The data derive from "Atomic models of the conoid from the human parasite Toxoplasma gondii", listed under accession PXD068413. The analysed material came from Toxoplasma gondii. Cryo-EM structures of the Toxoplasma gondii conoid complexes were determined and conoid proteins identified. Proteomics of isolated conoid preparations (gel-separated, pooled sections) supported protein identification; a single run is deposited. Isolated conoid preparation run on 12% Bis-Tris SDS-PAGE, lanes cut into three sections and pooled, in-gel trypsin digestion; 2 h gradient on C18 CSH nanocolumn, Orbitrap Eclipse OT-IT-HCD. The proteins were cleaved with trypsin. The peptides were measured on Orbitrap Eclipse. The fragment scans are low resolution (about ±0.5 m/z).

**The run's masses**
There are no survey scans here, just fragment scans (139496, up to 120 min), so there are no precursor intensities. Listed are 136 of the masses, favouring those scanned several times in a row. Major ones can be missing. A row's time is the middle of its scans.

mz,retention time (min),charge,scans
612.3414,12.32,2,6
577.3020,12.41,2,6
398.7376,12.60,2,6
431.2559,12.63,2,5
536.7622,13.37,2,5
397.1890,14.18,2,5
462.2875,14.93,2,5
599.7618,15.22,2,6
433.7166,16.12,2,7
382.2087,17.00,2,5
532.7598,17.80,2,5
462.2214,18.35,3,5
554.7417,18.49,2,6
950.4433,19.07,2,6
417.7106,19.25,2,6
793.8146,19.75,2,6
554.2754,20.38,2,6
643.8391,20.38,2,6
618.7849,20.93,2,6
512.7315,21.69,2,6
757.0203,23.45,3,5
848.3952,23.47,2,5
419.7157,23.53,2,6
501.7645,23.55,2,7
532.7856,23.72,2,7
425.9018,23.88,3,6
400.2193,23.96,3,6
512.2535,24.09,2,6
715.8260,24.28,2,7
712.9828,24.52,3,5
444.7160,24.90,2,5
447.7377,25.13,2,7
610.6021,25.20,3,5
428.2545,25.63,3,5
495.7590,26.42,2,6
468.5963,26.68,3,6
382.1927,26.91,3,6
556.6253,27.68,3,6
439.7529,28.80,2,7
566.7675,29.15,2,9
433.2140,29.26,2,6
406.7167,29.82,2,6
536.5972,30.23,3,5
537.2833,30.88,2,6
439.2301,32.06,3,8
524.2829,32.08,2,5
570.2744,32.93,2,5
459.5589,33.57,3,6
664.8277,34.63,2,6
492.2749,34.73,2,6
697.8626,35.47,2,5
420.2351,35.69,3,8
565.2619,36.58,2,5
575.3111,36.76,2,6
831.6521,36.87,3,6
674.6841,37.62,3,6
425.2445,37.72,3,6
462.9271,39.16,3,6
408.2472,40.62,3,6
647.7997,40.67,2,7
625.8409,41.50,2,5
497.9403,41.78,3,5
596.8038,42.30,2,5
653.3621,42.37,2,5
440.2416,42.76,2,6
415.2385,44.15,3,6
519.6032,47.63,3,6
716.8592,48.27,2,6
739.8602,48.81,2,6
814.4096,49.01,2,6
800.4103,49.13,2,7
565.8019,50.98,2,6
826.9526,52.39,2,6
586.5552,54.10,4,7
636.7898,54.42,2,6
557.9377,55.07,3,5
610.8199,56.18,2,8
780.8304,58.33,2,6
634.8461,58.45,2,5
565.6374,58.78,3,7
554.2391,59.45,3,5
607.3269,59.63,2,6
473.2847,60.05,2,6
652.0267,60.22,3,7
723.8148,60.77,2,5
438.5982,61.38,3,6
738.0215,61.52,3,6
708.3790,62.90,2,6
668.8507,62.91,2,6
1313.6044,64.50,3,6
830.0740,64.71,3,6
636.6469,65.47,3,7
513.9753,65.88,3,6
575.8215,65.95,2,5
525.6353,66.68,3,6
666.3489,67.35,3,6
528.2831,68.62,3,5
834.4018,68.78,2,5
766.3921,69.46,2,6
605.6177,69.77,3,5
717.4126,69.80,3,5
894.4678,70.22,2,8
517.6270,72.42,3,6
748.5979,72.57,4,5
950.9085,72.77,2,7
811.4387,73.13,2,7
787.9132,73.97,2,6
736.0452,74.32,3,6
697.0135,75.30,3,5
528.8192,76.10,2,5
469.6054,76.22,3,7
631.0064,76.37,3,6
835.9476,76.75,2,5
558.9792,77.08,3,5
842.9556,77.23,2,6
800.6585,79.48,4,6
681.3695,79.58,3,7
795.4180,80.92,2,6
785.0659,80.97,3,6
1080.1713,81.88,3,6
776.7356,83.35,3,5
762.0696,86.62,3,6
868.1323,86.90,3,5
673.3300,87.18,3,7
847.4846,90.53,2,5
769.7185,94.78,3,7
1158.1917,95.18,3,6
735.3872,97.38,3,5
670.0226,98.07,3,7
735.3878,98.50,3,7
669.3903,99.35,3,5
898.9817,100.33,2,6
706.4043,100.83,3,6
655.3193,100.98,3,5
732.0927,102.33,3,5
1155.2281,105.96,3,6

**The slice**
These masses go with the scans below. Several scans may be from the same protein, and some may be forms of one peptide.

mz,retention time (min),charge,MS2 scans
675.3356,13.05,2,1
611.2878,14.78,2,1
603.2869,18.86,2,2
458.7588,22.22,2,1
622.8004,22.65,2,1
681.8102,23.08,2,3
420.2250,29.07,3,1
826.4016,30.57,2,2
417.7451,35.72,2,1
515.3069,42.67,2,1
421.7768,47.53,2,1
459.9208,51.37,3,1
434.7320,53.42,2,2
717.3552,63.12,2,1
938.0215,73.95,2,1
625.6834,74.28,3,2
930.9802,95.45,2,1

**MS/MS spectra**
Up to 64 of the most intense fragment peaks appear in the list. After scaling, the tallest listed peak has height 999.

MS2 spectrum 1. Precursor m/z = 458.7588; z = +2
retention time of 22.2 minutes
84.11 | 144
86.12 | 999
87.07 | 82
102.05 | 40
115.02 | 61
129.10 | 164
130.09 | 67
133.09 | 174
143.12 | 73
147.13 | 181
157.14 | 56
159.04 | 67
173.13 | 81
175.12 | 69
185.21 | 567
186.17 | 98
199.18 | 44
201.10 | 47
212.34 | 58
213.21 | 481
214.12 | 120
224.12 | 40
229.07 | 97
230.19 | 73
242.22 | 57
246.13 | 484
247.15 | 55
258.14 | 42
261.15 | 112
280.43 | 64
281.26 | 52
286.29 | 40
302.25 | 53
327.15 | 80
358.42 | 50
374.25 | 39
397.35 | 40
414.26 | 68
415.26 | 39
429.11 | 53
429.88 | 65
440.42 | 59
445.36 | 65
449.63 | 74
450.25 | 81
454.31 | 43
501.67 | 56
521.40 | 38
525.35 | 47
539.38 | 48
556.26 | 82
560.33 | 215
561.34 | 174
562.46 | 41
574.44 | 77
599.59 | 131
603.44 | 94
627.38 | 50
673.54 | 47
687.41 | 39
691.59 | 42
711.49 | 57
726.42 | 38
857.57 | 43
Possible peptides:
1. QTLEALGGK	99%
Peak assignments:
84.11 | 144 none
86.12 | 999 immonium L/I
87.07 | 82 none
102.05 | 40 none
115.02 | 61 none
129.10 | 164 y1-H2O
130.09 | 67 none
133.09 | 174 none
143.12 | 73 none
147.13 | 181 y1
157.14 | 56 none
159.04 | 67 none
173.13 | 81 none
175.12 | 69 none
185.21 | 567 none
186.17 | 98 none
199.18 | 44 none
201.10 | 47 none
212.34 | 58 none
213.21 | 481 b2-NH3
214.12 | 120 none
224.12 | 40 none
229.07 | 97 none
230.19 | 73 none
242.22 | 57 none
246.13 | 484 none
247.15 | 55 none
258.14 | 42 none
261.15 | 112 y3
280.43 | 64 none
281.26 | 52 none
286.29 | 40 none
302.25 | 53 none
327.15 | 80 none
358.42 | 50 none
374.25 | 39 y4
397.35 | 40 none
414.26 | 68 none
415.26 | 39 none
429.11 | 53 none
429.88 | 65 none
440.42 | 59 none
445.36 | 65 y5
449.63 | 74 none
450.25 | 81 none
454.31 | 43 b4-H2O
501.67 | 56 none
521.40 | 38 none
525.35 | 47 b5-H2O
539.38 | 48 none
556.26 | 82 y6-H2O
560.33 | 215 none
561.34 | 174 none
562.46 | 41 none
574.44 | 77 y6
599.59 | 131 none
603.44 | 94 none
627.38 | 50 none
673.54 | 47 none
687.41 | 39 y7
691.59 | 42 none
711.49 | 57 none
726.42 | 38 none
857.57 | 43 none

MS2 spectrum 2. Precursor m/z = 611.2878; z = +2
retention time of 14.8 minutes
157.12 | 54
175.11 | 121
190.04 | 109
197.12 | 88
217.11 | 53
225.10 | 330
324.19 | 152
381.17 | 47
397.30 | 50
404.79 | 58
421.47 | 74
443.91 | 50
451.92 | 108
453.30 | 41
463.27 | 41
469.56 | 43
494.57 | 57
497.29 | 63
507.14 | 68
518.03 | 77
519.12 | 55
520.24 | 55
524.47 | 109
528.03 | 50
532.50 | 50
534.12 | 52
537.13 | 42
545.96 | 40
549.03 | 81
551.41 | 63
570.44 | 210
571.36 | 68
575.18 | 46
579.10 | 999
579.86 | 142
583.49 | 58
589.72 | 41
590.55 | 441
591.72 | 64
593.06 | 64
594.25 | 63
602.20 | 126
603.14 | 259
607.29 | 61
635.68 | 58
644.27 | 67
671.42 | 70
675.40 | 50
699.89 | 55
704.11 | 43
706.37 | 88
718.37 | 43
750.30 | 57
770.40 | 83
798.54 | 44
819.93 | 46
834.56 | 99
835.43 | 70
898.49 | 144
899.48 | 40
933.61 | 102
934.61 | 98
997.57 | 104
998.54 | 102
Possible peptides:
1. SHVQVAYM(ox)DR	95%
Peak assignments:
157.12 | 54 y1-H2O
175.11 | 121 y1
190.04 | 109 none
197.12 | 88 a2
217.11 | 53 none
225.10 | 330 b2
324.19 | 152 b3
381.17 | 47 none
397.30 | 50 none
404.79 | 58 none
421.47 | 74 none
443.91 | 50 none
451.92 | 108 none
453.30 | 41 none
463.27 | 41 none
469.56 | 43 none
494.57 | 57 none
497.29 | 63 none
507.14 | 68 none
518.03 | 77 none
519.12 | 55 none
520.24 | 55 none
524.47 | 109 b9(2+)
528.03 | 50 none
532.50 | 50 none
534.12 | 52 none
537.13 | 42 none
545.96 | 40 none
549.03 | 81 none
551.41 | 63 b5
570.44 | 210 none
571.36 | 68 none
575.18 | 46 none
579.10 | 999 none
579.86 | 142 none
583.49 | 58 none
589.72 | 41 none
590.55 | 441 none
591.72 | 64 none
593.06 | 64 none
594.25 | 63 none
602.20 | 126 precursor-H2O(2+)
603.14 | 259 precursor-NH3(2+)
607.29 | 61 none
635.68 | 58 none
644.27 | 67 none
671.42 | 70 y5
675.40 | 50 none
699.89 | 55 none
704.11 | 43 none
706.37 | 88 none
718.37 | 43 none
750.30 | 57 none
770.40 | 83 y6
798.54 | 44 none
819.93 | 46 none
834.56 | 99 none
835.43 | 70 none
898.49 | 144 y7
899.48 | 40 y7+i
933.61 | 102 none
934.61 | 98 none
997.57 | 104 y8
998.54 | 102 none

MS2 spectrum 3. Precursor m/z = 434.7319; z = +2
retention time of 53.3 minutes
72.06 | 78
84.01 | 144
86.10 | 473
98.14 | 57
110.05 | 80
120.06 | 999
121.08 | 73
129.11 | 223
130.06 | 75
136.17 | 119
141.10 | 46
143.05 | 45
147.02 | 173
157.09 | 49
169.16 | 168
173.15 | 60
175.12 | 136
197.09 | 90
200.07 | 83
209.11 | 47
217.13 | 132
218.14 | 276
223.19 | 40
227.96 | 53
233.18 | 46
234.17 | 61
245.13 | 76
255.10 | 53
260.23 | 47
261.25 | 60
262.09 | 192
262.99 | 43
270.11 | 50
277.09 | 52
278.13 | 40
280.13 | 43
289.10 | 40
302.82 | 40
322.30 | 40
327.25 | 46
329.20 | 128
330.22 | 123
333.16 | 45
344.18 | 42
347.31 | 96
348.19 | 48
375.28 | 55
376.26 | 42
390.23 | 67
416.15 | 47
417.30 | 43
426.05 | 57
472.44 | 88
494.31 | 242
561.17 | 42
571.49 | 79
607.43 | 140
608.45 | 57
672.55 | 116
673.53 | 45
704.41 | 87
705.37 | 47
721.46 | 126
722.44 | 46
Possible peptides:
1. FNIFEAK	95%
Peak assignments:
72.06 | 78 none
84.01 | 144 none
86.10 | 473 immonium L/I
98.14 | 57 none
110.05 | 80 none
120.06 | 999 none
121.08 | 73 none
129.11 | 223 y1-H2O
130.06 | 75 none
136.17 | 119 none
141.10 | 46 none
143.05 | 45 none
147.02 | 173 y1
157.09 | 49 none
169.16 | 168 none
173.15 | 60 none
175.12 | 136 none
197.09 | 90 none
200.07 | 83 y2-H2O
209.11 | 47 none
217.13 | 132 none
218.14 | 276 y2
223.19 | 40 none
227.96 | 53 none
233.18 | 46 none
234.17 | 61 a2
245.13 | 76 b2-NH3
255.10 | 53 none
260.23 | 47 none
261.25 | 60 none
262.09 | 192 b2
262.99 | 43 none
270.11 | 50 none
277.09 | 52 none
278.13 | 40 none
280.13 | 43 none
289.10 | 40 none
302.82 | 40 none
322.30 | 40 none
327.25 | 46 none
329.20 | 128 y3-H2O
330.22 | 123 none
333.16 | 45 none
344.18 | 42 none
347.31 | 96 y3 or a3
348.19 | 48 none
375.28 | 55 b3
376.26 | 42 none
390.23 | 67 none
416.15 | 47 none
417.30 | 43 none
426.05 | 57 none
472.44 | 88 none
494.31 | 242 y4
561.17 | 42 none
571.49 | 79 none
607.43 | 140 y5
608.45 | 57 y5+i
672.55 | 116 none
673.53 | 45 none
704.41 | 87 b6-H2O or y6-NH3
705.37 | 47 none
721.46 | 126 y6
722.44 | 46 none

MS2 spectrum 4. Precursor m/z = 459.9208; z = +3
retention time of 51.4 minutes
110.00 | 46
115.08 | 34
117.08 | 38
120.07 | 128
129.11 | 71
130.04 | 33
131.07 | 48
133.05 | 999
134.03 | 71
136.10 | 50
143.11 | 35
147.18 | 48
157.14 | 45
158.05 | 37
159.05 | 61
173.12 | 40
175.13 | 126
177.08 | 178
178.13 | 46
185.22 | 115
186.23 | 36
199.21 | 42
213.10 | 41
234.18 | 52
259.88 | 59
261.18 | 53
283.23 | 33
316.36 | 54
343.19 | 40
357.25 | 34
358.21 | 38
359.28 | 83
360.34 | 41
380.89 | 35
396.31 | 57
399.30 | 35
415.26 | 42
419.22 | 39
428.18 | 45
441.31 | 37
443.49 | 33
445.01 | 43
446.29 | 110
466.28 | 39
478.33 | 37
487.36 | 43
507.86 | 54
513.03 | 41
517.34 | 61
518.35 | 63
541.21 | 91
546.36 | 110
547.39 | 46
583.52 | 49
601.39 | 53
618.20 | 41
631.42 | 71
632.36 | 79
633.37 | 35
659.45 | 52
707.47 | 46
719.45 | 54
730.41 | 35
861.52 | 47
Possible peptides:
1. LREFLSDASALR	99%
Peak assignments:
110.00 | 46 none
115.08 | 34 none
117.08 | 38 none
120.07 | 128 immonium F
129.11 | 71 none
130.04 | 33 none
131.07 | 48 none
133.05 | 999 none
134.03 | 71 none
136.10 | 50 none
143.11 | 35 none
147.18 | 48 none
157.14 | 45 y1-H2O
158.05 | 37 none
159.05 | 61 none
173.12 | 40 none
175.13 | 126 y1
177.08 | 178 none
178.13 | 46 none
185.22 | 115 none
186.23 | 36 none
199.21 | 42 none
213.10 | 41 none
234.18 | 52 none
259.88 | 59 none
261.18 | 53 none
283.23 | 33 none
316.36 | 54 none
343.19 | 40 none
357.25 | 34 none
358.21 | 38 none
359.28 | 83 y3
360.34 | 41 none
380.89 | 35 none
396.31 | 57 none
399.30 | 35 b3
415.26 | 42 none
419.22 | 39 none
428.18 | 45 none
441.31 | 37 none
443.49 | 33 none
445.01 | 43 none
446.29 | 110 y4
466.28 | 39 none
478.33 | 37 none
487.36 | 43 none
507.86 | 54 none
513.03 | 41 none
517.34 | 61 y5
518.35 | 63 none
541.21 | 91 none
546.36 | 110 b4
547.39 | 46 b4+i
583.52 | 49 none
601.39 | 53 none
618.20 | 41 none
631.42 | 71 none
632.36 | 79 y6
633.37 | 35 y6+i
659.45 | 52 b5
707.47 | 46 none
719.45 | 54 y7
730.41 | 35 none
861.52 | 47 b7

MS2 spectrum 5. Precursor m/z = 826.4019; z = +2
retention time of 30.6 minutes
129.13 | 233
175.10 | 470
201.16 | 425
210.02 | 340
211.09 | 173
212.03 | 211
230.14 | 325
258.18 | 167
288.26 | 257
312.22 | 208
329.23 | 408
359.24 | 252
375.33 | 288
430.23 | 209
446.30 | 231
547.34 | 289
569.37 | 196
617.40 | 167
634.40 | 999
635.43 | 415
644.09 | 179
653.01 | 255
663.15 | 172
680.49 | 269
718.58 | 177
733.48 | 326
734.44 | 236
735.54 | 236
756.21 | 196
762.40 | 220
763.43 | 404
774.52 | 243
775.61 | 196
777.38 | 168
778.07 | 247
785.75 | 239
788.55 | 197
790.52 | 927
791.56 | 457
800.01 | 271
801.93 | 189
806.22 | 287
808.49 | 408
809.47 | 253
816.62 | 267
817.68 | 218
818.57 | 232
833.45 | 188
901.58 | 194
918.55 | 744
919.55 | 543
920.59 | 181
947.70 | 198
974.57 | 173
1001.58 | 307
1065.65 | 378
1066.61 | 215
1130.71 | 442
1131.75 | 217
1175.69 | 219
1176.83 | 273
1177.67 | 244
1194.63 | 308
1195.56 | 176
Possible peptides:
1. EVTQEM(ox)QGVSTASLR	99%
Peak assignments:
129.13 | 233 none
175.10 | 470 y1
201.16 | 425 a2
210.02 | 340 none
211.09 | 173 none
212.03 | 211 none
230.14 | 325 none
258.18 | 167 none
288.26 | 257 y2
312.22 | 208 b3-H2O
329.23 | 408 none
359.24 | 252 none
375.33 | 288 y3
430.23 | 209 a4
446.30 | 231 y4
547.34 | 289 y5
569.37 | 196 b5-H2O
617.40 | 167 y6-NH3
634.40 | 999 y6
635.43 | 415 y6+i
644.09 | 179 none
653.01 | 255 none
663.15 | 172 none
680.49 | 269 none
718.58 | 177 none
733.48 | 326 y7
734.44 | 236 none
735.54 | 236 none
756.21 | 196 none
762.40 | 220 none
763.43 | 404 none
774.52 | 243 none
775.61 | 196 none
777.38 | 168 none
778.07 | 247 none
785.75 | 239 none
788.55 | 197 none
790.52 | 927 y8
791.56 | 457 y8+i
800.01 | 271 none
801.93 | 189 none
806.22 | 287 none
808.49 | 408 none
809.47 | 253 none
816.62 | 267 none
817.68 | 218 none
818.57 | 232 none
833.45 | 188 none
901.58 | 194 none
918.55 | 744 y9
919.55 | 543 y9+i
920.59 | 181 none
947.70 | 198 none
974.57 | 173 none
1001.58 | 307 none
1065.65 | 378 y10
1066.61 | 215 y10+i
1130.71 | 442 none
1131.75 | 217 none
1175.69 | 219 none
1176.83 | 273 none
1177.67 | 244 none
1194.63 | 308 y11
1195.56 | 176 y11+i

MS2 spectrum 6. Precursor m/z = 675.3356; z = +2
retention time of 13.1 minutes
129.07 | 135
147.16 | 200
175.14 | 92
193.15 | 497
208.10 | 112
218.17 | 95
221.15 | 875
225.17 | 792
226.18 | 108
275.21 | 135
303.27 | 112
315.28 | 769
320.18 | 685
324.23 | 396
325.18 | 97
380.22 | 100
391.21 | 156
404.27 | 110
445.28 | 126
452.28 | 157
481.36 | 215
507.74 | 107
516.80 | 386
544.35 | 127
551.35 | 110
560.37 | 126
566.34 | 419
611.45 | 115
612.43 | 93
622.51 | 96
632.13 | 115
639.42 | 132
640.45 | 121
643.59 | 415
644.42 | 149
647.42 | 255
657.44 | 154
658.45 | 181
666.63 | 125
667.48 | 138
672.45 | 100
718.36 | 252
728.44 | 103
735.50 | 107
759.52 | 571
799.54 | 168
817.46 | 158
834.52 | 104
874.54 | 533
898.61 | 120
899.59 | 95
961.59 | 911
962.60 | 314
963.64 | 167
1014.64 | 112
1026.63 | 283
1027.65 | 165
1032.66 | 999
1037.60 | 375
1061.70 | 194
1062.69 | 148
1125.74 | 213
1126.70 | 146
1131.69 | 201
Compared with scan 2, the neutral mass is about 128.10 Da heavier. Recurring here: scan 2's b2, b3 and b5. Shifted by that mass: that scan's y1 to 303.27 (y2 here), y5 to 799.54 (y6 here), y6 to 898.61 (y7 here), y7 to 1026.63 (y8 here), y8 to 1125.74 (y9 here).
Possible peptides:
1. SHVQVAYM(ox)DRK	90%
Peak assignments:
129.07 | 135 none
147.16 | 200 y1
175.14 | 92 none
193.15 | 497 none
208.10 | 112 none
218.17 | 95 none
221.15 | 875 none
225.17 | 792 b2
226.18 | 108 none
275.21 | 135 none
303.27 | 112 y2
315.28 | 769 none
320.18 | 685 none
324.23 | 396 b3
325.18 | 97 none
380.22 | 100 none
391.21 | 156 none
404.27 | 110 none
445.28 | 126 none
452.28 | 157 b4
481.36 | 215 none
507.74 | 107 none
516.80 | 386 none
544.35 | 127 none
551.35 | 110 b5
560.37 | 126 none
566.34 | 419 none
611.45 | 115 none
612.43 | 93 none
622.51 | 96 b6
632.13 | 115 y10(2+)
639.42 | 132 none
640.45 | 121 none
643.59 | 415 none
644.42 | 149 none
647.42 | 255 none
657.44 | 154 none
658.45 | 181 none
666.63 | 125 precursor-H2O(2+)
667.48 | 138 none
672.45 | 100 none
718.36 | 252 none
728.44 | 103 y5
735.50 | 107 none
759.52 | 571 none
799.54 | 168 y6
817.46 | 158 none
834.52 | 104 none
874.54 | 533 none
898.61 | 120 y7
899.59 | 95 none
961.59 | 911 none
962.60 | 314 none
963.64 | 167 none
1014.64 | 112 none
1026.63 | 283 y8
1027.65 | 165 y8+i
1032.66 | 999 none
1037.60 | 375 none
1061.70 | 194 none
1062.69 | 148 none
1125.74 | 213 y9
1126.70 | 146 y9+i
1131.69 | 201 none

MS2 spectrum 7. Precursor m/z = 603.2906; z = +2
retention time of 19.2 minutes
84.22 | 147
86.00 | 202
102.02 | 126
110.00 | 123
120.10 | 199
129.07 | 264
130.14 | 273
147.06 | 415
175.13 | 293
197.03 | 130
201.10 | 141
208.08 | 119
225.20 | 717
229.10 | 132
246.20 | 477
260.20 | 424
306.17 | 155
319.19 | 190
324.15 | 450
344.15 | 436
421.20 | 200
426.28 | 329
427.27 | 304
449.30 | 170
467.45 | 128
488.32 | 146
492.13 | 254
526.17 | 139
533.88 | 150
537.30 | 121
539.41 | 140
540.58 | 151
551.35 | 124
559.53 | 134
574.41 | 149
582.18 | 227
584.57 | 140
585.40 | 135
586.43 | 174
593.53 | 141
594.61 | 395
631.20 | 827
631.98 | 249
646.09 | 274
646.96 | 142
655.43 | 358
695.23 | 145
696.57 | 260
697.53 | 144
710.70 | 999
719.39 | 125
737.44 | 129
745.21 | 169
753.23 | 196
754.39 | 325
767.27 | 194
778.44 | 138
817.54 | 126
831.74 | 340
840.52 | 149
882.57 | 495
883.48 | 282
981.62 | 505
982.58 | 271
Against scan 2, this peptide measures about 15.99 Da lighter. Recurring here: that scan's b2, b3, b5 and y1. Shifted by that mass: scan 2's y5 to 655.43, y6 to 754.39, y7 to 882.57, y8 to 981.62.
Possible peptides:
1. SHVQVAYMDR	99%
Peak assignments:
84.22 | 147 none
86.00 | 202 none
102.02 | 126 none
110.00 | 123 immonium H
120.10 | 199 none
129.07 | 264 none
130.14 | 273 none
147.06 | 415 none
175.13 | 293 y1
197.03 | 130 none
201.10 | 141 none
208.08 | 119 none
225.20 | 717 b2
229.10 | 132 none
246.20 | 477 none
260.20 | 424 none
306.17 | 155 b3-H2O
319.19 | 190 none
324.15 | 450 b3
344.15 | 436 none
421.20 | 200 y3
426.28 | 329 none
427.27 | 304 none
449.30 | 170 none
467.45 | 128 none
488.32 | 146 none
492.13 | 254 none
526.17 | 139 none
533.88 | 150 none
537.30 | 121 none
539.41 | 140 none
540.58 | 151 none
551.35 | 124 b5
559.53 | 134 none
574.41 | 149 none
582.18 | 227 none
584.57 | 140 y4
585.40 | 135 none
586.43 | 174 none
593.53 | 141 none
594.61 | 395 precursor-H2O(2+)
631.20 | 827 none
631.98 | 249 none
646.09 | 274 none
646.96 | 142 none
655.43 | 358 y5
695.23 | 145 none
696.57 | 260 none
697.53 | 144 none
710.70 | 999 none
719.39 | 125 none
737.44 | 129 y6-NH3
745.21 | 169 none
753.23 | 196 none
754.39 | 325 y6
767.27 | 194 none
778.44 | 138 none
817.54 | 126 none
831.74 | 340 none
840.52 | 149 none
882.57 | 495 y7
883.48 | 282 y7+i
981.62 | 505 y8
982.58 | 271 y8+i

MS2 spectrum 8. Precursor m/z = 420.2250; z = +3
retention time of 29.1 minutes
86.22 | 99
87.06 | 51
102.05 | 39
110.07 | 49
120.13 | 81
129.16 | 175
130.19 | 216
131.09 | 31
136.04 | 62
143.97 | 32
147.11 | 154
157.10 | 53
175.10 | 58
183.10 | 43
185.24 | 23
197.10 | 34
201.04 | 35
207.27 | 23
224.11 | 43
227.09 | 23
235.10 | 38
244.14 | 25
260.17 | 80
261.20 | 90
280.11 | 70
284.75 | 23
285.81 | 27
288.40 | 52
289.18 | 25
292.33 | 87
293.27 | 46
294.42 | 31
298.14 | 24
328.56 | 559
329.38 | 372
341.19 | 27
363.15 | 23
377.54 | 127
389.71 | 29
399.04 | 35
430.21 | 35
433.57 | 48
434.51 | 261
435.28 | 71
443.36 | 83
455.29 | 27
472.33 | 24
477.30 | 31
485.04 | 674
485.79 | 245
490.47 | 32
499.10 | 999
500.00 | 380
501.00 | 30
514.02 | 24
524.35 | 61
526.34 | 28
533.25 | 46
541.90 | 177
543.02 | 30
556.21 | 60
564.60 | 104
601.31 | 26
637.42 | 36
Possible peptides:
1. EQARGDIRASR	35%
2. other	65%
Peak assignments:
86.22 | 99 immonium L/I
87.06 | 51 none
102.05 | 39 none
110.07 | 49 none
120.13 | 81 none
129.16 | 175 none
130.19 | 216 none
131.09 | 31 none
136.04 | 62 none
143.97 | 32 none
147.11 | 154 none
157.10 | 53 none
175.10 | 58 y1
183.10 | 43 none
185.24 | 23 none
197.10 | 34 none
201.04 | 35 none
207.27 | 23 none
224.11 | 43 none
227.09 | 23 none
235.10 | 38 none
244.14 | 25 none
260.17 | 80 none
261.20 | 90 none
280.11 | 70 none
284.75 | 23 none
285.81 | 27 none
288.40 | 52 none
289.18 | 25 none
292.33 | 87 none
293.27 | 46 none
294.42 | 31 none
298.14 | 24 none
328.56 | 559 none
329.38 | 372 none
341.19 | 27 none
363.15 | 23 none
377.54 | 127 none
389.71 | 29 none
399.04 | 35 none
430.21 | 35 none
433.57 | 48 none
434.51 | 261 none
435.28 | 71 none
443.36 | 83 none
455.29 | 27 none
472.33 | 24 none
477.30 | 31 none
485.04 | 674 b4
485.79 | 245 none
490.47 | 32 none
499.10 | 999 b9(2+)
500.00 | 380 none
501.00 | 30 none
514.02 | 24 none
524.35 | 61 none
526.34 | 28 none
533.25 | 46 none
541.90 | 177 none
543.02 | 30 none
556.21 | 60 none
564.60 | 104 none
601.31 | 26 none
637.42 | 36 none

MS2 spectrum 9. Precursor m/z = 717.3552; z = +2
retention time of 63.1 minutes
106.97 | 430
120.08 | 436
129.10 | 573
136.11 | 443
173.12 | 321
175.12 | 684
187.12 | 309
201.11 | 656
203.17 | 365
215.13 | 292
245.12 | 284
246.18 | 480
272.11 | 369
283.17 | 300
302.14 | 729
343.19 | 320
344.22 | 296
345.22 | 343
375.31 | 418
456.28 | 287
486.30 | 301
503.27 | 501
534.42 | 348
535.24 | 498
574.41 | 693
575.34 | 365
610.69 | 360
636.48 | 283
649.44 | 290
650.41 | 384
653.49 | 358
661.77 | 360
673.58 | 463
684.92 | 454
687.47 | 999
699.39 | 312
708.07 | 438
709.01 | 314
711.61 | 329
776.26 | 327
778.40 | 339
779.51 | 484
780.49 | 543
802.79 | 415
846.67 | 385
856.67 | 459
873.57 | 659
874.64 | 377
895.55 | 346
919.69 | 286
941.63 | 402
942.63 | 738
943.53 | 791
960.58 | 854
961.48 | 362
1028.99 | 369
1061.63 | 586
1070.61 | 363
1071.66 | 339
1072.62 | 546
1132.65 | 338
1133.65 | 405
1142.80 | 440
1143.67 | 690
Possible peptides:
1. SDVATSWLAQEAR	99%
Peak assignments:
106.97 | 430 none
120.08 | 436 none
129.10 | 573 none
136.11 | 443 none
173.12 | 321 none
175.12 | 684 a2 or y1
187.12 | 309 none
201.11 | 656 none
203.17 | 365 b2
215.13 | 292 none
245.12 | 284 none
246.18 | 480 y2
272.11 | 369 none
283.17 | 300 none
302.14 | 729 b3
343.19 | 320 none
344.22 | 296 none
345.22 | 343 none
375.31 | 418 y3
456.28 | 287 b5-H2O
486.30 | 301 none
503.27 | 501 y4
534.42 | 348 none
535.24 | 498 none
574.41 | 693 y5
575.34 | 365 none
610.69 | 360 none
636.48 | 283 none
649.44 | 290 none
650.41 | 384 none
653.49 | 358 none
661.77 | 360 none
673.58 | 463 none
684.92 | 454 none
687.47 | 999 y6
699.39 | 312 none
708.07 | 438 none
709.01 | 314 none
711.61 | 329 none
776.26 | 327 none
778.40 | 339 none
779.51 | 484 none
780.49 | 543 none
802.79 | 415 none
846.67 | 385 none
856.67 | 459 none
873.57 | 659 y7
874.64 | 377 y7+i
895.55 | 346 none
919.69 | 286 none
941.63 | 402 none
942.63 | 738 none
943.53 | 791 none
960.58 | 854 y8
961.48 | 362 y8+i
1028.99 | 369 none
1061.63 | 586 y9
1070.61 | 363 none
1071.66 | 339 none
1072.62 | 546 none
1132.65 | 338 y10
1133.65 | 405 none
1142.80 | 440 none
1143.67 | 690 none

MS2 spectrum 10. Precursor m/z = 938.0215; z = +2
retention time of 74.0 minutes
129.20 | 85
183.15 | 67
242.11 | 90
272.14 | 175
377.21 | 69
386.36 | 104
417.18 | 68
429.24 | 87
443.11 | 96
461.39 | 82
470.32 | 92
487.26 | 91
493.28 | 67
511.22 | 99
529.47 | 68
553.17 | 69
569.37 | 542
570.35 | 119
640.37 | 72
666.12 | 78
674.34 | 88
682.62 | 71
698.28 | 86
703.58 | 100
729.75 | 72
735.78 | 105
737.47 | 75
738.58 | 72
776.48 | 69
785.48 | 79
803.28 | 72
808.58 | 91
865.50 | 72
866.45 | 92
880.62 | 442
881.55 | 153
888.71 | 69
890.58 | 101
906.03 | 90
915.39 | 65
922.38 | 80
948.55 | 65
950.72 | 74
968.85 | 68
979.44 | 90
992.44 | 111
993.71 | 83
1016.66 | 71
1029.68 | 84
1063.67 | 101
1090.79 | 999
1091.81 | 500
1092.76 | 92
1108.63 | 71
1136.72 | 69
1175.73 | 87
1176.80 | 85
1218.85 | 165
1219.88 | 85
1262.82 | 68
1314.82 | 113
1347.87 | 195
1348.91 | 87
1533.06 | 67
Possible peptides:
1. VAATGQEQPLPTLPSLPR	99%
Peak assignments:
129.20 | 85 none
183.15 | 67 none
242.11 | 90 b3
272.14 | 175 y2
377.21 | 69 none
386.36 | 104 none
417.18 | 68 none
429.24 | 87 none
443.11 | 96 none
461.39 | 82 none
470.32 | 92 none
487.26 | 91 none
493.28 | 67 none
511.22 | 99 b6-NH3
529.47 | 68 none
553.17 | 69 none
569.37 | 542 y5
570.35 | 119 y5+i
640.37 | 72 b7-NH3
666.12 | 78 none
674.34 | 88 y12(2+)
682.62 | 71 y6
698.28 | 86 none
703.58 | 100 none
729.75 | 72 none
735.78 | 105 none
737.47 | 75 none
738.58 | 72 none
776.48 | 69 none
785.48 | 79 b8
803.28 | 72 none
808.58 | 91 y15-H2O(2+)
865.50 | 72 b9-NH3
866.45 | 92 none
880.62 | 442 y8
881.55 | 153 y8+i
888.71 | 69 y17(2+)
890.58 | 101 none
906.03 | 90 none
915.39 | 65 none
922.38 | 80 none
948.55 | 65 none
950.72 | 74 none
968.85 | 68 none
979.44 | 90 none
992.44 | 111 none
993.71 | 83 y9
1016.66 | 71 none
1029.68 | 84 none
1063.67 | 101 none
1090.79 | 999 y10
1091.81 | 500 y10+i
1092.76 | 92 none
1108.63 | 71 none
1136.72 | 69 none
1175.73 | 87 b12-H2O
1176.80 | 85 none
1218.85 | 165 y11
1219.88 | 85 y11+i
1262.82 | 68 none
1314.82 | 113 none
1347.87 | 195 y12
1348.91 | 87 y12+i
1533.06 | 67 y14

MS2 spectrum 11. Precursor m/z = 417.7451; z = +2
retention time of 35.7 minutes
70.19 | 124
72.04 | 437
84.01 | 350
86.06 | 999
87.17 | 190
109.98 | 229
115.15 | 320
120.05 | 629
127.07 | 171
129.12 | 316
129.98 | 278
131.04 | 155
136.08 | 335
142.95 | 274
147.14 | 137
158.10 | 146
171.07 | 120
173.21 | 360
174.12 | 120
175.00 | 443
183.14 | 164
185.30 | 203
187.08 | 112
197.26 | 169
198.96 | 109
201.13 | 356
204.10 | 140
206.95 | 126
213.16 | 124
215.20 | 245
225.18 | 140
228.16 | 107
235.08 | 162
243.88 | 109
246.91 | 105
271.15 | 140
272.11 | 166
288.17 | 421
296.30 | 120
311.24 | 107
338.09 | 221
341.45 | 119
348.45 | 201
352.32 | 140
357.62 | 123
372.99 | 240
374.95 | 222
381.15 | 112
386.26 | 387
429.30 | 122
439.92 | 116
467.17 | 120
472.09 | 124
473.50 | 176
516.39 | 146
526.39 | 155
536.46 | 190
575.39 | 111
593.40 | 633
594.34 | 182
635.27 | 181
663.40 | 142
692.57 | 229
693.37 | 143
Possible peptides:
1. AAVGTFLR	98%
Peak assignments:
70.19 | 124 none
72.04 | 437 immonium V
84.01 | 350 none
86.06 | 999 immonium L/I
87.17 | 190 none
109.98 | 229 none
115.15 | 320 a2
120.05 | 629 immonium F
127.07 | 171 none
129.12 | 316 none
129.98 | 278 none
131.04 | 155 none
136.08 | 335 none
142.95 | 274 b2
147.14 | 137 none
158.10 | 146 y1-NH3
171.07 | 120 none
173.21 | 360 none
174.12 | 120 none
175.00 | 443 y1
183.14 | 164 none
185.30 | 203 none
187.08 | 112 none
197.26 | 169 none
198.96 | 109 none
201.13 | 356 none
204.10 | 140 none
206.95 | 126 none
213.16 | 124 none
215.20 | 245 none
225.18 | 140 none
228.16 | 107 none
235.08 | 162 none
243.88 | 109 none
246.91 | 105 none
271.15 | 140 y2-NH3 or a4
272.11 | 166 none
288.17 | 421 y2
296.30 | 120 none
311.24 | 107 none
338.09 | 221 none
341.45 | 119 none
348.45 | 201 none
352.32 | 140 none
357.62 | 123 none
372.99 | 240 none
374.95 | 222 none
381.15 | 112 none
386.26 | 387 none
429.30 | 122 none
439.92 | 116 none
467.17 | 120 none
472.09 | 124 none
473.50 | 176 none
516.39 | 146 none
526.39 | 155 none
536.46 | 190 y4
575.39 | 111 none
593.40 | 633 y5
594.34 | 182 y5+i
635.27 | 181 none
663.40 | 142 none
692.57 | 229 y6
693.37 | 143 none

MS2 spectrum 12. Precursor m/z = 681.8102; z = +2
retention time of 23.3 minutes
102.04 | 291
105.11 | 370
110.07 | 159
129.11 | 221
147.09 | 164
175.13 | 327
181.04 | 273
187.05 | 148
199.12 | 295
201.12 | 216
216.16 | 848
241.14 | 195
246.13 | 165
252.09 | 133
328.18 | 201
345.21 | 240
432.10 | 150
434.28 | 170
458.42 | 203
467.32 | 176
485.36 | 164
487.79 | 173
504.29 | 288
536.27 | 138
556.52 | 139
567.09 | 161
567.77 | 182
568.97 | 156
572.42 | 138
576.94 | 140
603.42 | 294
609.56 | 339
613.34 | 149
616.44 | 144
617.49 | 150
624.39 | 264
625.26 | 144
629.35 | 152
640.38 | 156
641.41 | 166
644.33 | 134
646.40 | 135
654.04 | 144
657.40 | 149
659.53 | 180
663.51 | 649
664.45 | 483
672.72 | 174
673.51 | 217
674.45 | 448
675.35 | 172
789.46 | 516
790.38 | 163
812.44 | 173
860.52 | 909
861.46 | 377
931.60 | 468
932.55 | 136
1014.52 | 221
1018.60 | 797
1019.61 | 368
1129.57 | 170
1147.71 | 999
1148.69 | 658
Possible peptides:
1. SQESAADAVEEAR	99%
Peak assignments:
102.04 | 291 none
105.11 | 370 none
110.07 | 159 none
129.11 | 221 none
147.09 | 164 none
175.13 | 327 y1
181.04 | 273 none
187.05 | 148 none
199.12 | 295 b2-NH3
201.12 | 216 none
216.16 | 848 b2
241.14 | 195 none
246.13 | 165 y2
252.09 | 133 none
328.18 | 201 b3-NH3
345.21 | 240 b3
432.10 | 150 none
434.28 | 170 none
458.42 | 203 none
467.32 | 176 none
485.36 | 164 b5-H2O
487.79 | 173 none
504.29 | 288 y4
536.27 | 138 none
556.52 | 139 none
567.09 | 161 none
567.77 | 182 none
568.97 | 156 none
572.42 | 138 none
576.94 | 140 none
603.42 | 294 y5
609.56 | 339 none
613.34 | 149 none
616.44 | 144 none
617.49 | 150 none
624.39 | 264 none
625.26 | 144 none
629.35 | 152 none
640.38 | 156 none
641.41 | 166 none
644.33 | 134 none
646.40 | 135 none
654.04 | 144 none
657.40 | 149 y6-NH3
659.53 | 180 none
663.51 | 649 none
664.45 | 483 none
672.72 | 174 none
673.51 | 217 none
674.45 | 448 y6
675.35 | 172 y6+i
789.46 | 516 y7
790.38 | 163 y7+i
812.44 | 173 none
860.52 | 909 y8
861.46 | 377 y8+i
931.60 | 468 y9
932.55 | 136 y9+i
1014.52 | 221 none
1018.60 | 797 y10
1019.61 | 368 y10+i
1129.57 | 170 y11-H2O
1147.71 | 999 y11
1148.69 | 658 y11+i

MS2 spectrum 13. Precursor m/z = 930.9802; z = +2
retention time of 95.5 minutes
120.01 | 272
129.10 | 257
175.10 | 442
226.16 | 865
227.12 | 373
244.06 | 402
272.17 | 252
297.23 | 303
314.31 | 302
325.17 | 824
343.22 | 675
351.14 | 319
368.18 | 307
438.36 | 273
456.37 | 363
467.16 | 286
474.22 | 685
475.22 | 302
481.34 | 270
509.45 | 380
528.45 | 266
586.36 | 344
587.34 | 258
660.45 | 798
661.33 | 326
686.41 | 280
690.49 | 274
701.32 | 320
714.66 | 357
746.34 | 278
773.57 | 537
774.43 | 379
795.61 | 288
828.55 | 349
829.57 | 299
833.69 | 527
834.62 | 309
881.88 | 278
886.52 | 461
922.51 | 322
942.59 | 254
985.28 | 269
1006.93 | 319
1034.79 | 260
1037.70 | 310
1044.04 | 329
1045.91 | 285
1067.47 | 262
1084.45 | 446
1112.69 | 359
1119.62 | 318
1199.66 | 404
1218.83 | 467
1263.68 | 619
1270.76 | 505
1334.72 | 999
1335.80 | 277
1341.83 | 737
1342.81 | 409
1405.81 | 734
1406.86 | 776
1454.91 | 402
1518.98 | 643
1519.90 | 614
Possible peptides:
1. AATVIAADDM(ox)LLWALDR	99%
Peak assignments:
120.01 | 272 none
129.10 | 257 none
175.10 | 442 y1
226.16 | 865 b3-H2O
227.12 | 373 none
244.06 | 402 b3
272.17 | 252 y2-H2O
297.23 | 303 none
314.31 | 302 none
325.17 | 824 b4-H2O
343.22 | 675 b4
351.14 | 319 none
368.18 | 307 none
438.36 | 273 b5-H2O
456.37 | 363 b5
467.16 | 286 none
474.22 | 685 y4
475.22 | 302 none
481.34 | 270 none
509.45 | 380 b6-H2O
528.45 | 266 none
586.36 | 344 none
587.34 | 258 none
660.45 | 798 y5
661.33 | 326 y5+i
686.41 | 280 none
690.49 | 274 none
701.32 | 320 none
714.66 | 357 none
746.34 | 278 none
773.57 | 537 y6
774.43 | 379 none
795.61 | 288 none
828.55 | 349 b9
829.57 | 299 none
833.69 | 527 none
834.62 | 309 none
881.88 | 278 none
886.52 | 461 y7
922.51 | 322 none
942.59 | 254 none
985.28 | 269 none
1006.93 | 319 none
1034.79 | 260 none
1037.70 | 310 none
1044.04 | 329 none
1045.91 | 285 none
1067.47 | 262 none
1084.45 | 446 none
1112.69 | 359 none
1119.62 | 318 none
1199.66 | 404 none
1218.83 | 467 none
1263.68 | 619 y10
1270.76 | 505 none
1334.72 | 999 y11
1335.80 | 277 y11+i
1341.83 | 737 none
1342.81 | 409 none
1405.81 | 734 y12
1406.86 | 776 y12+i
1454.91 | 402 none
1518.98 | 643 y13
1519.90 | 614 y13+i

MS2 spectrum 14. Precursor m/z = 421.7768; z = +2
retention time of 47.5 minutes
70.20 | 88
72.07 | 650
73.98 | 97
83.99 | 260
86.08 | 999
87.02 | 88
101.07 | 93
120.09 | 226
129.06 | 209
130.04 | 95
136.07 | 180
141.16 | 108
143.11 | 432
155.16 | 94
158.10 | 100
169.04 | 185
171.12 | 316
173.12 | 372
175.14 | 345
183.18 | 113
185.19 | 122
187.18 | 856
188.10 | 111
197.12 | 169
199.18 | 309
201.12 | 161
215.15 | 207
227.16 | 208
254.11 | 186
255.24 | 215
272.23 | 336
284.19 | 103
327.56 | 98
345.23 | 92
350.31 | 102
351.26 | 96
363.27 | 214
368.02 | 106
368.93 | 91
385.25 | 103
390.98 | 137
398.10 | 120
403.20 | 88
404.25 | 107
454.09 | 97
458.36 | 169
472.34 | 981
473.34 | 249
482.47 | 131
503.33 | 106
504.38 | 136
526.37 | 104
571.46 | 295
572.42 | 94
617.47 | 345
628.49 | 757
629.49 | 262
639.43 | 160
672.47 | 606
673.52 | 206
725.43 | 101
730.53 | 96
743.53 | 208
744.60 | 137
Possible peptides:
1. TLGLIVAR	98%
Peak assignments:
70.20 | 88 none
72.07 | 650 immonium V
73.98 | 97 none
83.99 | 260 none
86.08 | 999 immonium L/I
87.02 | 88 none
101.07 | 93 none
120.09 | 226 none
129.06 | 209 none
130.04 | 95 none
136.07 | 180 none
141.16 | 108 none
143.11 | 432 none
155.16 | 94 none
158.10 | 100 y1-NH3
169.04 | 185 none
171.12 | 316 none
173.12 | 372 none
175.14 | 345 y1
183.18 | 113 none
185.19 | 122 none
187.18 | 856 a2
188.10 | 111 none
197.12 | 169 b2-H2O
199.18 | 309 none
201.12 | 161 none
215.15 | 207 b2
227.16 | 208 none
254.11 | 186 b3-H2O
255.24 | 215 none
272.23 | 336 b3
284.19 | 103 none
327.56 | 98 none
345.23 | 92 y3
350.31 | 102 none
351.26 | 96 none
363.27 | 214 none
368.02 | 106 none
368.93 | 91 none
385.25 | 103 b4
390.98 | 137 none
398.10 | 120 none
403.20 | 88 none
404.25 | 107 none
454.09 | 97 none
458.36 | 169 y4
472.34 | 981 none
473.34 | 249 none
482.47 | 131 none
503.33 | 106 none
504.38 | 136 none
526.37 | 104 none
571.46 | 295 y5
572.42 | 94 y5+i
617.47 | 345 none
628.49 | 757 y6
629.49 | 262 y6+i
639.43 | 160 none
672.47 | 606 none
673.52 | 206 none
725.43 | 101 none
730.53 | 96 none
743.53 | 208 none
744.60 | 137 none

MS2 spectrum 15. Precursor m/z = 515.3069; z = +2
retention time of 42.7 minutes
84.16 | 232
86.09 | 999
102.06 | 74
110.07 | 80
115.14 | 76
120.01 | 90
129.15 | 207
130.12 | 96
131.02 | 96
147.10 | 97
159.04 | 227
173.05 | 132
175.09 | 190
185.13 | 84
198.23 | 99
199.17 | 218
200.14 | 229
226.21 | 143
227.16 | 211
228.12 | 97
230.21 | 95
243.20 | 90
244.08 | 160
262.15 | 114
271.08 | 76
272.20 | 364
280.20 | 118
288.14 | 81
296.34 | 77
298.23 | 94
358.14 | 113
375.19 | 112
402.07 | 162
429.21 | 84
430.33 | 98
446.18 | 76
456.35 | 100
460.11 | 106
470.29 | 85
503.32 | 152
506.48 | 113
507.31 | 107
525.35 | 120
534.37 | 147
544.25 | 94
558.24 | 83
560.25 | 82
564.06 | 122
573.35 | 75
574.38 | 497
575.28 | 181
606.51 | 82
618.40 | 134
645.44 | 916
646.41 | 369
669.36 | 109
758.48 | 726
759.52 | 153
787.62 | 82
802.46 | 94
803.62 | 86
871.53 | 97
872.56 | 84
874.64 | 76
Possible peptides:
1. SALLAAQLSR	99%
Peak assignments:
84.16 | 232 none
86.09 | 999 immonium L/I
102.06 | 74 none
110.07 | 80 none
115.14 | 76 none
120.01 | 90 none
129.15 | 207 none
130.12 | 96 none
131.02 | 96 none
147.10 | 97 none
159.04 | 227 b2
173.05 | 132 none
175.09 | 190 y1
185.13 | 84 none
198.23 | 99 none
199.17 | 218 none
200.14 | 229 none
226.21 | 143 none
227.16 | 211 none
228.12 | 97 none
230.21 | 95 none
243.20 | 90 none
244.08 | 160 none
262.15 | 114 y2
271.08 | 76 none
272.20 | 364 b3
280.20 | 118 none
288.14 | 81 none
296.34 | 77 none
298.23 | 94 none
358.14 | 113 none
375.19 | 112 y3
402.07 | 162 none
429.21 | 84 none
430.33 | 98 none
446.18 | 76 none
456.35 | 100 b5
460.11 | 106 none
470.29 | 85 none
503.32 | 152 y4
506.48 | 113 precursor-H2O(2+)
507.31 | 107 none
525.35 | 120 none
534.37 | 147 none
544.25 | 94 none
558.24 | 83 none
560.25 | 82 none
564.06 | 122 none
573.35 | 75 none
574.38 | 497 y5
575.28 | 181 y5+i
606.51 | 82 none
618.40 | 134 none
645.44 | 916 y6
646.41 | 369 y6+i
669.36 | 109 none
758.48 | 726 y7
759.52 | 153 y7+i
787.62 | 82 none
802.46 | 94 none
803.62 | 86 none
871.53 | 97 y8
872.56 | 84 none
874.64 | 76 none

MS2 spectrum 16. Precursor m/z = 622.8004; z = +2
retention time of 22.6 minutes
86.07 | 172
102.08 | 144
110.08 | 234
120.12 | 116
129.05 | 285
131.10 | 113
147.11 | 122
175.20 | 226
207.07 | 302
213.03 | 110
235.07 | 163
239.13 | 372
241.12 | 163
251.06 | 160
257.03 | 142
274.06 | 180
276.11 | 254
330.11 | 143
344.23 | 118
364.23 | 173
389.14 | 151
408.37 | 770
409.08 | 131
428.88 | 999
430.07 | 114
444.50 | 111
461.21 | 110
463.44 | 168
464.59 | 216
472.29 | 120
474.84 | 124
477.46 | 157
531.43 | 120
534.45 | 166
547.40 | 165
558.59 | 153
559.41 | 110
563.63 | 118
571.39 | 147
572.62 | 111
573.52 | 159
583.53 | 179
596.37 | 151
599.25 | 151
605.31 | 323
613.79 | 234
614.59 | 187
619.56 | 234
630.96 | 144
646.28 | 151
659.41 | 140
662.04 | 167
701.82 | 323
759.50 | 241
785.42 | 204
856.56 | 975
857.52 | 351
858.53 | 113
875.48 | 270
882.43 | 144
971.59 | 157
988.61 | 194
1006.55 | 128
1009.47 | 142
Possible peptides:
1. IC(cam)DPPSETAVR	65%
2. other	35%
Peak assignments:
86.07 | 172 none
102.08 | 144 none
110.08 | 234 none
120.12 | 116 none
129.05 | 285 none
131.10 | 113 none
147.11 | 122 none
175.20 | 226 y1
207.07 | 302 none
213.03 | 110 none
235.07 | 163 none
239.13 | 372 none
241.12 | 163 none
251.06 | 160 none
257.03 | 142 none
274.06 | 180 b2 or y2
276.11 | 254 none
330.11 | 143 none
344.23 | 118 none
364.23 | 173 none
389.14 | 151 b3
408.37 | 770 none
409.08 | 131 none
428.88 | 999 y8(2+)
430.07 | 114 none
444.50 | 111 none
461.21 | 110 none
463.44 | 168 none
464.59 | 216 none
472.29 | 120 none
474.84 | 124 none
477.46 | 157 none
531.43 | 120 none
534.45 | 166 none
547.40 | 165 none
558.59 | 153 none
559.41 | 110 none
563.63 | 118 none
571.39 | 147 none
572.62 | 111 none
573.52 | 159 none
583.53 | 179 b5
596.37 | 151 none
599.25 | 151 none
605.31 | 323 none
613.79 | 234 precursor-H2O(2+)
614.59 | 187 none
619.56 | 234 none
630.96 | 144 none
646.28 | 151 none
659.41 | 140 none
662.04 | 167 none
701.82 | 323 none
759.50 | 241 y7
785.42 | 204 none
856.56 | 975 y8
857.52 | 351 y8+i
858.53 | 113 none
875.48 | 270 none
882.43 | 144 b8-H2O
971.59 | 157 y9 or b9
988.61 | 194 none
1006.55 | 128 none
1009.47 | 142 none

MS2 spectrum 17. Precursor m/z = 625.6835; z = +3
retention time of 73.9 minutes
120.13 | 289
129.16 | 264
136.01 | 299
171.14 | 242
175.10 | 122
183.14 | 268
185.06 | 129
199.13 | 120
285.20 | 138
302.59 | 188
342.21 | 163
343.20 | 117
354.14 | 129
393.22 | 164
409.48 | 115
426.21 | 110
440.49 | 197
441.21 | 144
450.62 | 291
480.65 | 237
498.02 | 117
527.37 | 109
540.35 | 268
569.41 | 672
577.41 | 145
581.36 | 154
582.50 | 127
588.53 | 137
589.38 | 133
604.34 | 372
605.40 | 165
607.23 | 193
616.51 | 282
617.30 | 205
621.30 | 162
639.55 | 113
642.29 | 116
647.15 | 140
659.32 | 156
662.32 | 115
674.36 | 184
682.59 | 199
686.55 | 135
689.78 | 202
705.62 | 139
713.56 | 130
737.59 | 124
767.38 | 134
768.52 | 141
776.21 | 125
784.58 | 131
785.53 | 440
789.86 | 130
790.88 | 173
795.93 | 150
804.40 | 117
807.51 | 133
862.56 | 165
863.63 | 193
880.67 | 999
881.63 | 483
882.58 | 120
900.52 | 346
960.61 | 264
Same neutral mass as scan 10, in a different charge state and at about the same time. Recurring here: scan 10's b8, y5, y6 and y8.
Possible peptides:
1. VAATGQEQPLPTLPSLPR	99%
Peak assignments:
120.13 | 289 none
129.16 | 264 none
136.01 | 299 none
171.14 | 242 b2
175.10 | 122 y1
183.14 | 268 none
185.06 | 129 none
199.13 | 120 none
285.20 | 138 none
302.59 | 188 none
342.21 | 163 none
343.20 | 117 none
354.14 | 129 none
393.22 | 164 none
409.48 | 115 none
426.21 | 110 none
440.49 | 197 none
441.21 | 144 none
450.62 | 291 none
480.65 | 237 none
498.02 | 117 none
527.37 | 109 none
540.35 | 268 none
569.41 | 672 y5
577.41 | 145 none
581.36 | 154 none
582.50 | 127 none
588.53 | 137 b12-H2O(2+)
589.38 | 133 none
604.34 | 372 none
605.40 | 165 none
607.23 | 193 none
616.51 | 282 none
617.30 | 205 none
621.30 | 162 none
639.55 | 113 none
642.29 | 116 none
647.15 | 140 none
659.32 | 156 none
662.32 | 115 none
674.36 | 184 none
682.59 | 199 y6
686.55 | 135 none
689.78 | 202 none
705.62 | 139 none
713.56 | 130 none
737.59 | 124 none
767.38 | 134 none
768.52 | 141 b8-NH3
776.21 | 125 none
784.58 | 131 none
785.53 | 440 b8
789.86 | 130 none
790.88 | 173 none
795.93 | 150 none
804.40 | 117 none
807.51 | 133 none
862.56 | 165 none
863.63 | 193 y8-NH3
880.67 | 999 y8
881.63 | 483 y8+i
882.58 | 120 none
900.52 | 346 none
960.61 | 264 none

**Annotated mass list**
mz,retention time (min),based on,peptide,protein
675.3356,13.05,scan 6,SHVQVAYM(ox)DRK,cAMP-dependent protein kinase regulatory subunit (A0A125YLM6)
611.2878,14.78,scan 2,SHVQVAYM(ox)DR,cAMP-dependent protein kinase regulatory subunit (A0A125YLM6)
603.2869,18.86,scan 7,SHVQVAYMDR,cAMP-dependent protein kinase regulatory subunit (A0A125YLM6)
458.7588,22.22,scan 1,QTLEALGGK,TGRH88_065850
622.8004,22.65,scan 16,IC(cam)DPPSETAVR (uncertain),"Uncharacterized protein (S8GAK9), if the peptide is right"
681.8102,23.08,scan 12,SQESAADAVEEAR,TGRH88_065850
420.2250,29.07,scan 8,EQARGDIRASR (only a guess),"Uncharacterized protein (S8GDY8), if the peptide is right"
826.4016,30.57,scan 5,EVTQEM(ox)QGVSTASLR,TGRH88_065850
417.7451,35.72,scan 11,AAVGTFLR,TGRH88_065850
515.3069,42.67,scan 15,SALLAAQLSR,TGRH88_065850
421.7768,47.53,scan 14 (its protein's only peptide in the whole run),TLGLIVAR,U6 snRNA-associated Sm family protein (A0A125YNH6) (rests on one peptide)
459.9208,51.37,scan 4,LREFLSDASALR,TGRH88_065850
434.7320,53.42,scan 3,FNIFEAK,TGRH88_065850
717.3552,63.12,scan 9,SDVATSWLAQEAR,Uncharacterized protein (S8GAK9)
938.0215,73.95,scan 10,VAATGQEQPLPTLPSLPR,Uncharacterized protein (S8GAK9)
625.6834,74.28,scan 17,VAATGQEQPLPTLPSLPR,Uncharacterized protein (S8GAK9)
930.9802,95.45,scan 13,AATVIAADDM(ox)LLWALDR,cAMP-dependent protein kinase regulatory subunit (A0A125YLM6)

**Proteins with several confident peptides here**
- Scans 1, 3, 4, 5, 11, 12 and 15: 7 peptides of Thrombospondin type 1 domain-containing protein (TGRH88_065850, A0A7J6JXE5). These scans cover residues 400-424, 439-447, 487-496, 814-820, 912-919 and 991-1005 of its 1218 residues.
- Scans 2, 6, 7 and 13: 3 peptides of cAMP-dependent protein kinase regulatory subunit (TGME49_242070, A0A125YLM6). These scans cover residues 214-230 and 339-349 of its 385 residues.
- Scans 9, 10 and 17: 2 peptides of Uncharacterized protein (TGME49_278130, S8GAK9). These scans cover residues 507-537 of its 1534 residues. Scan 16 may belong here too.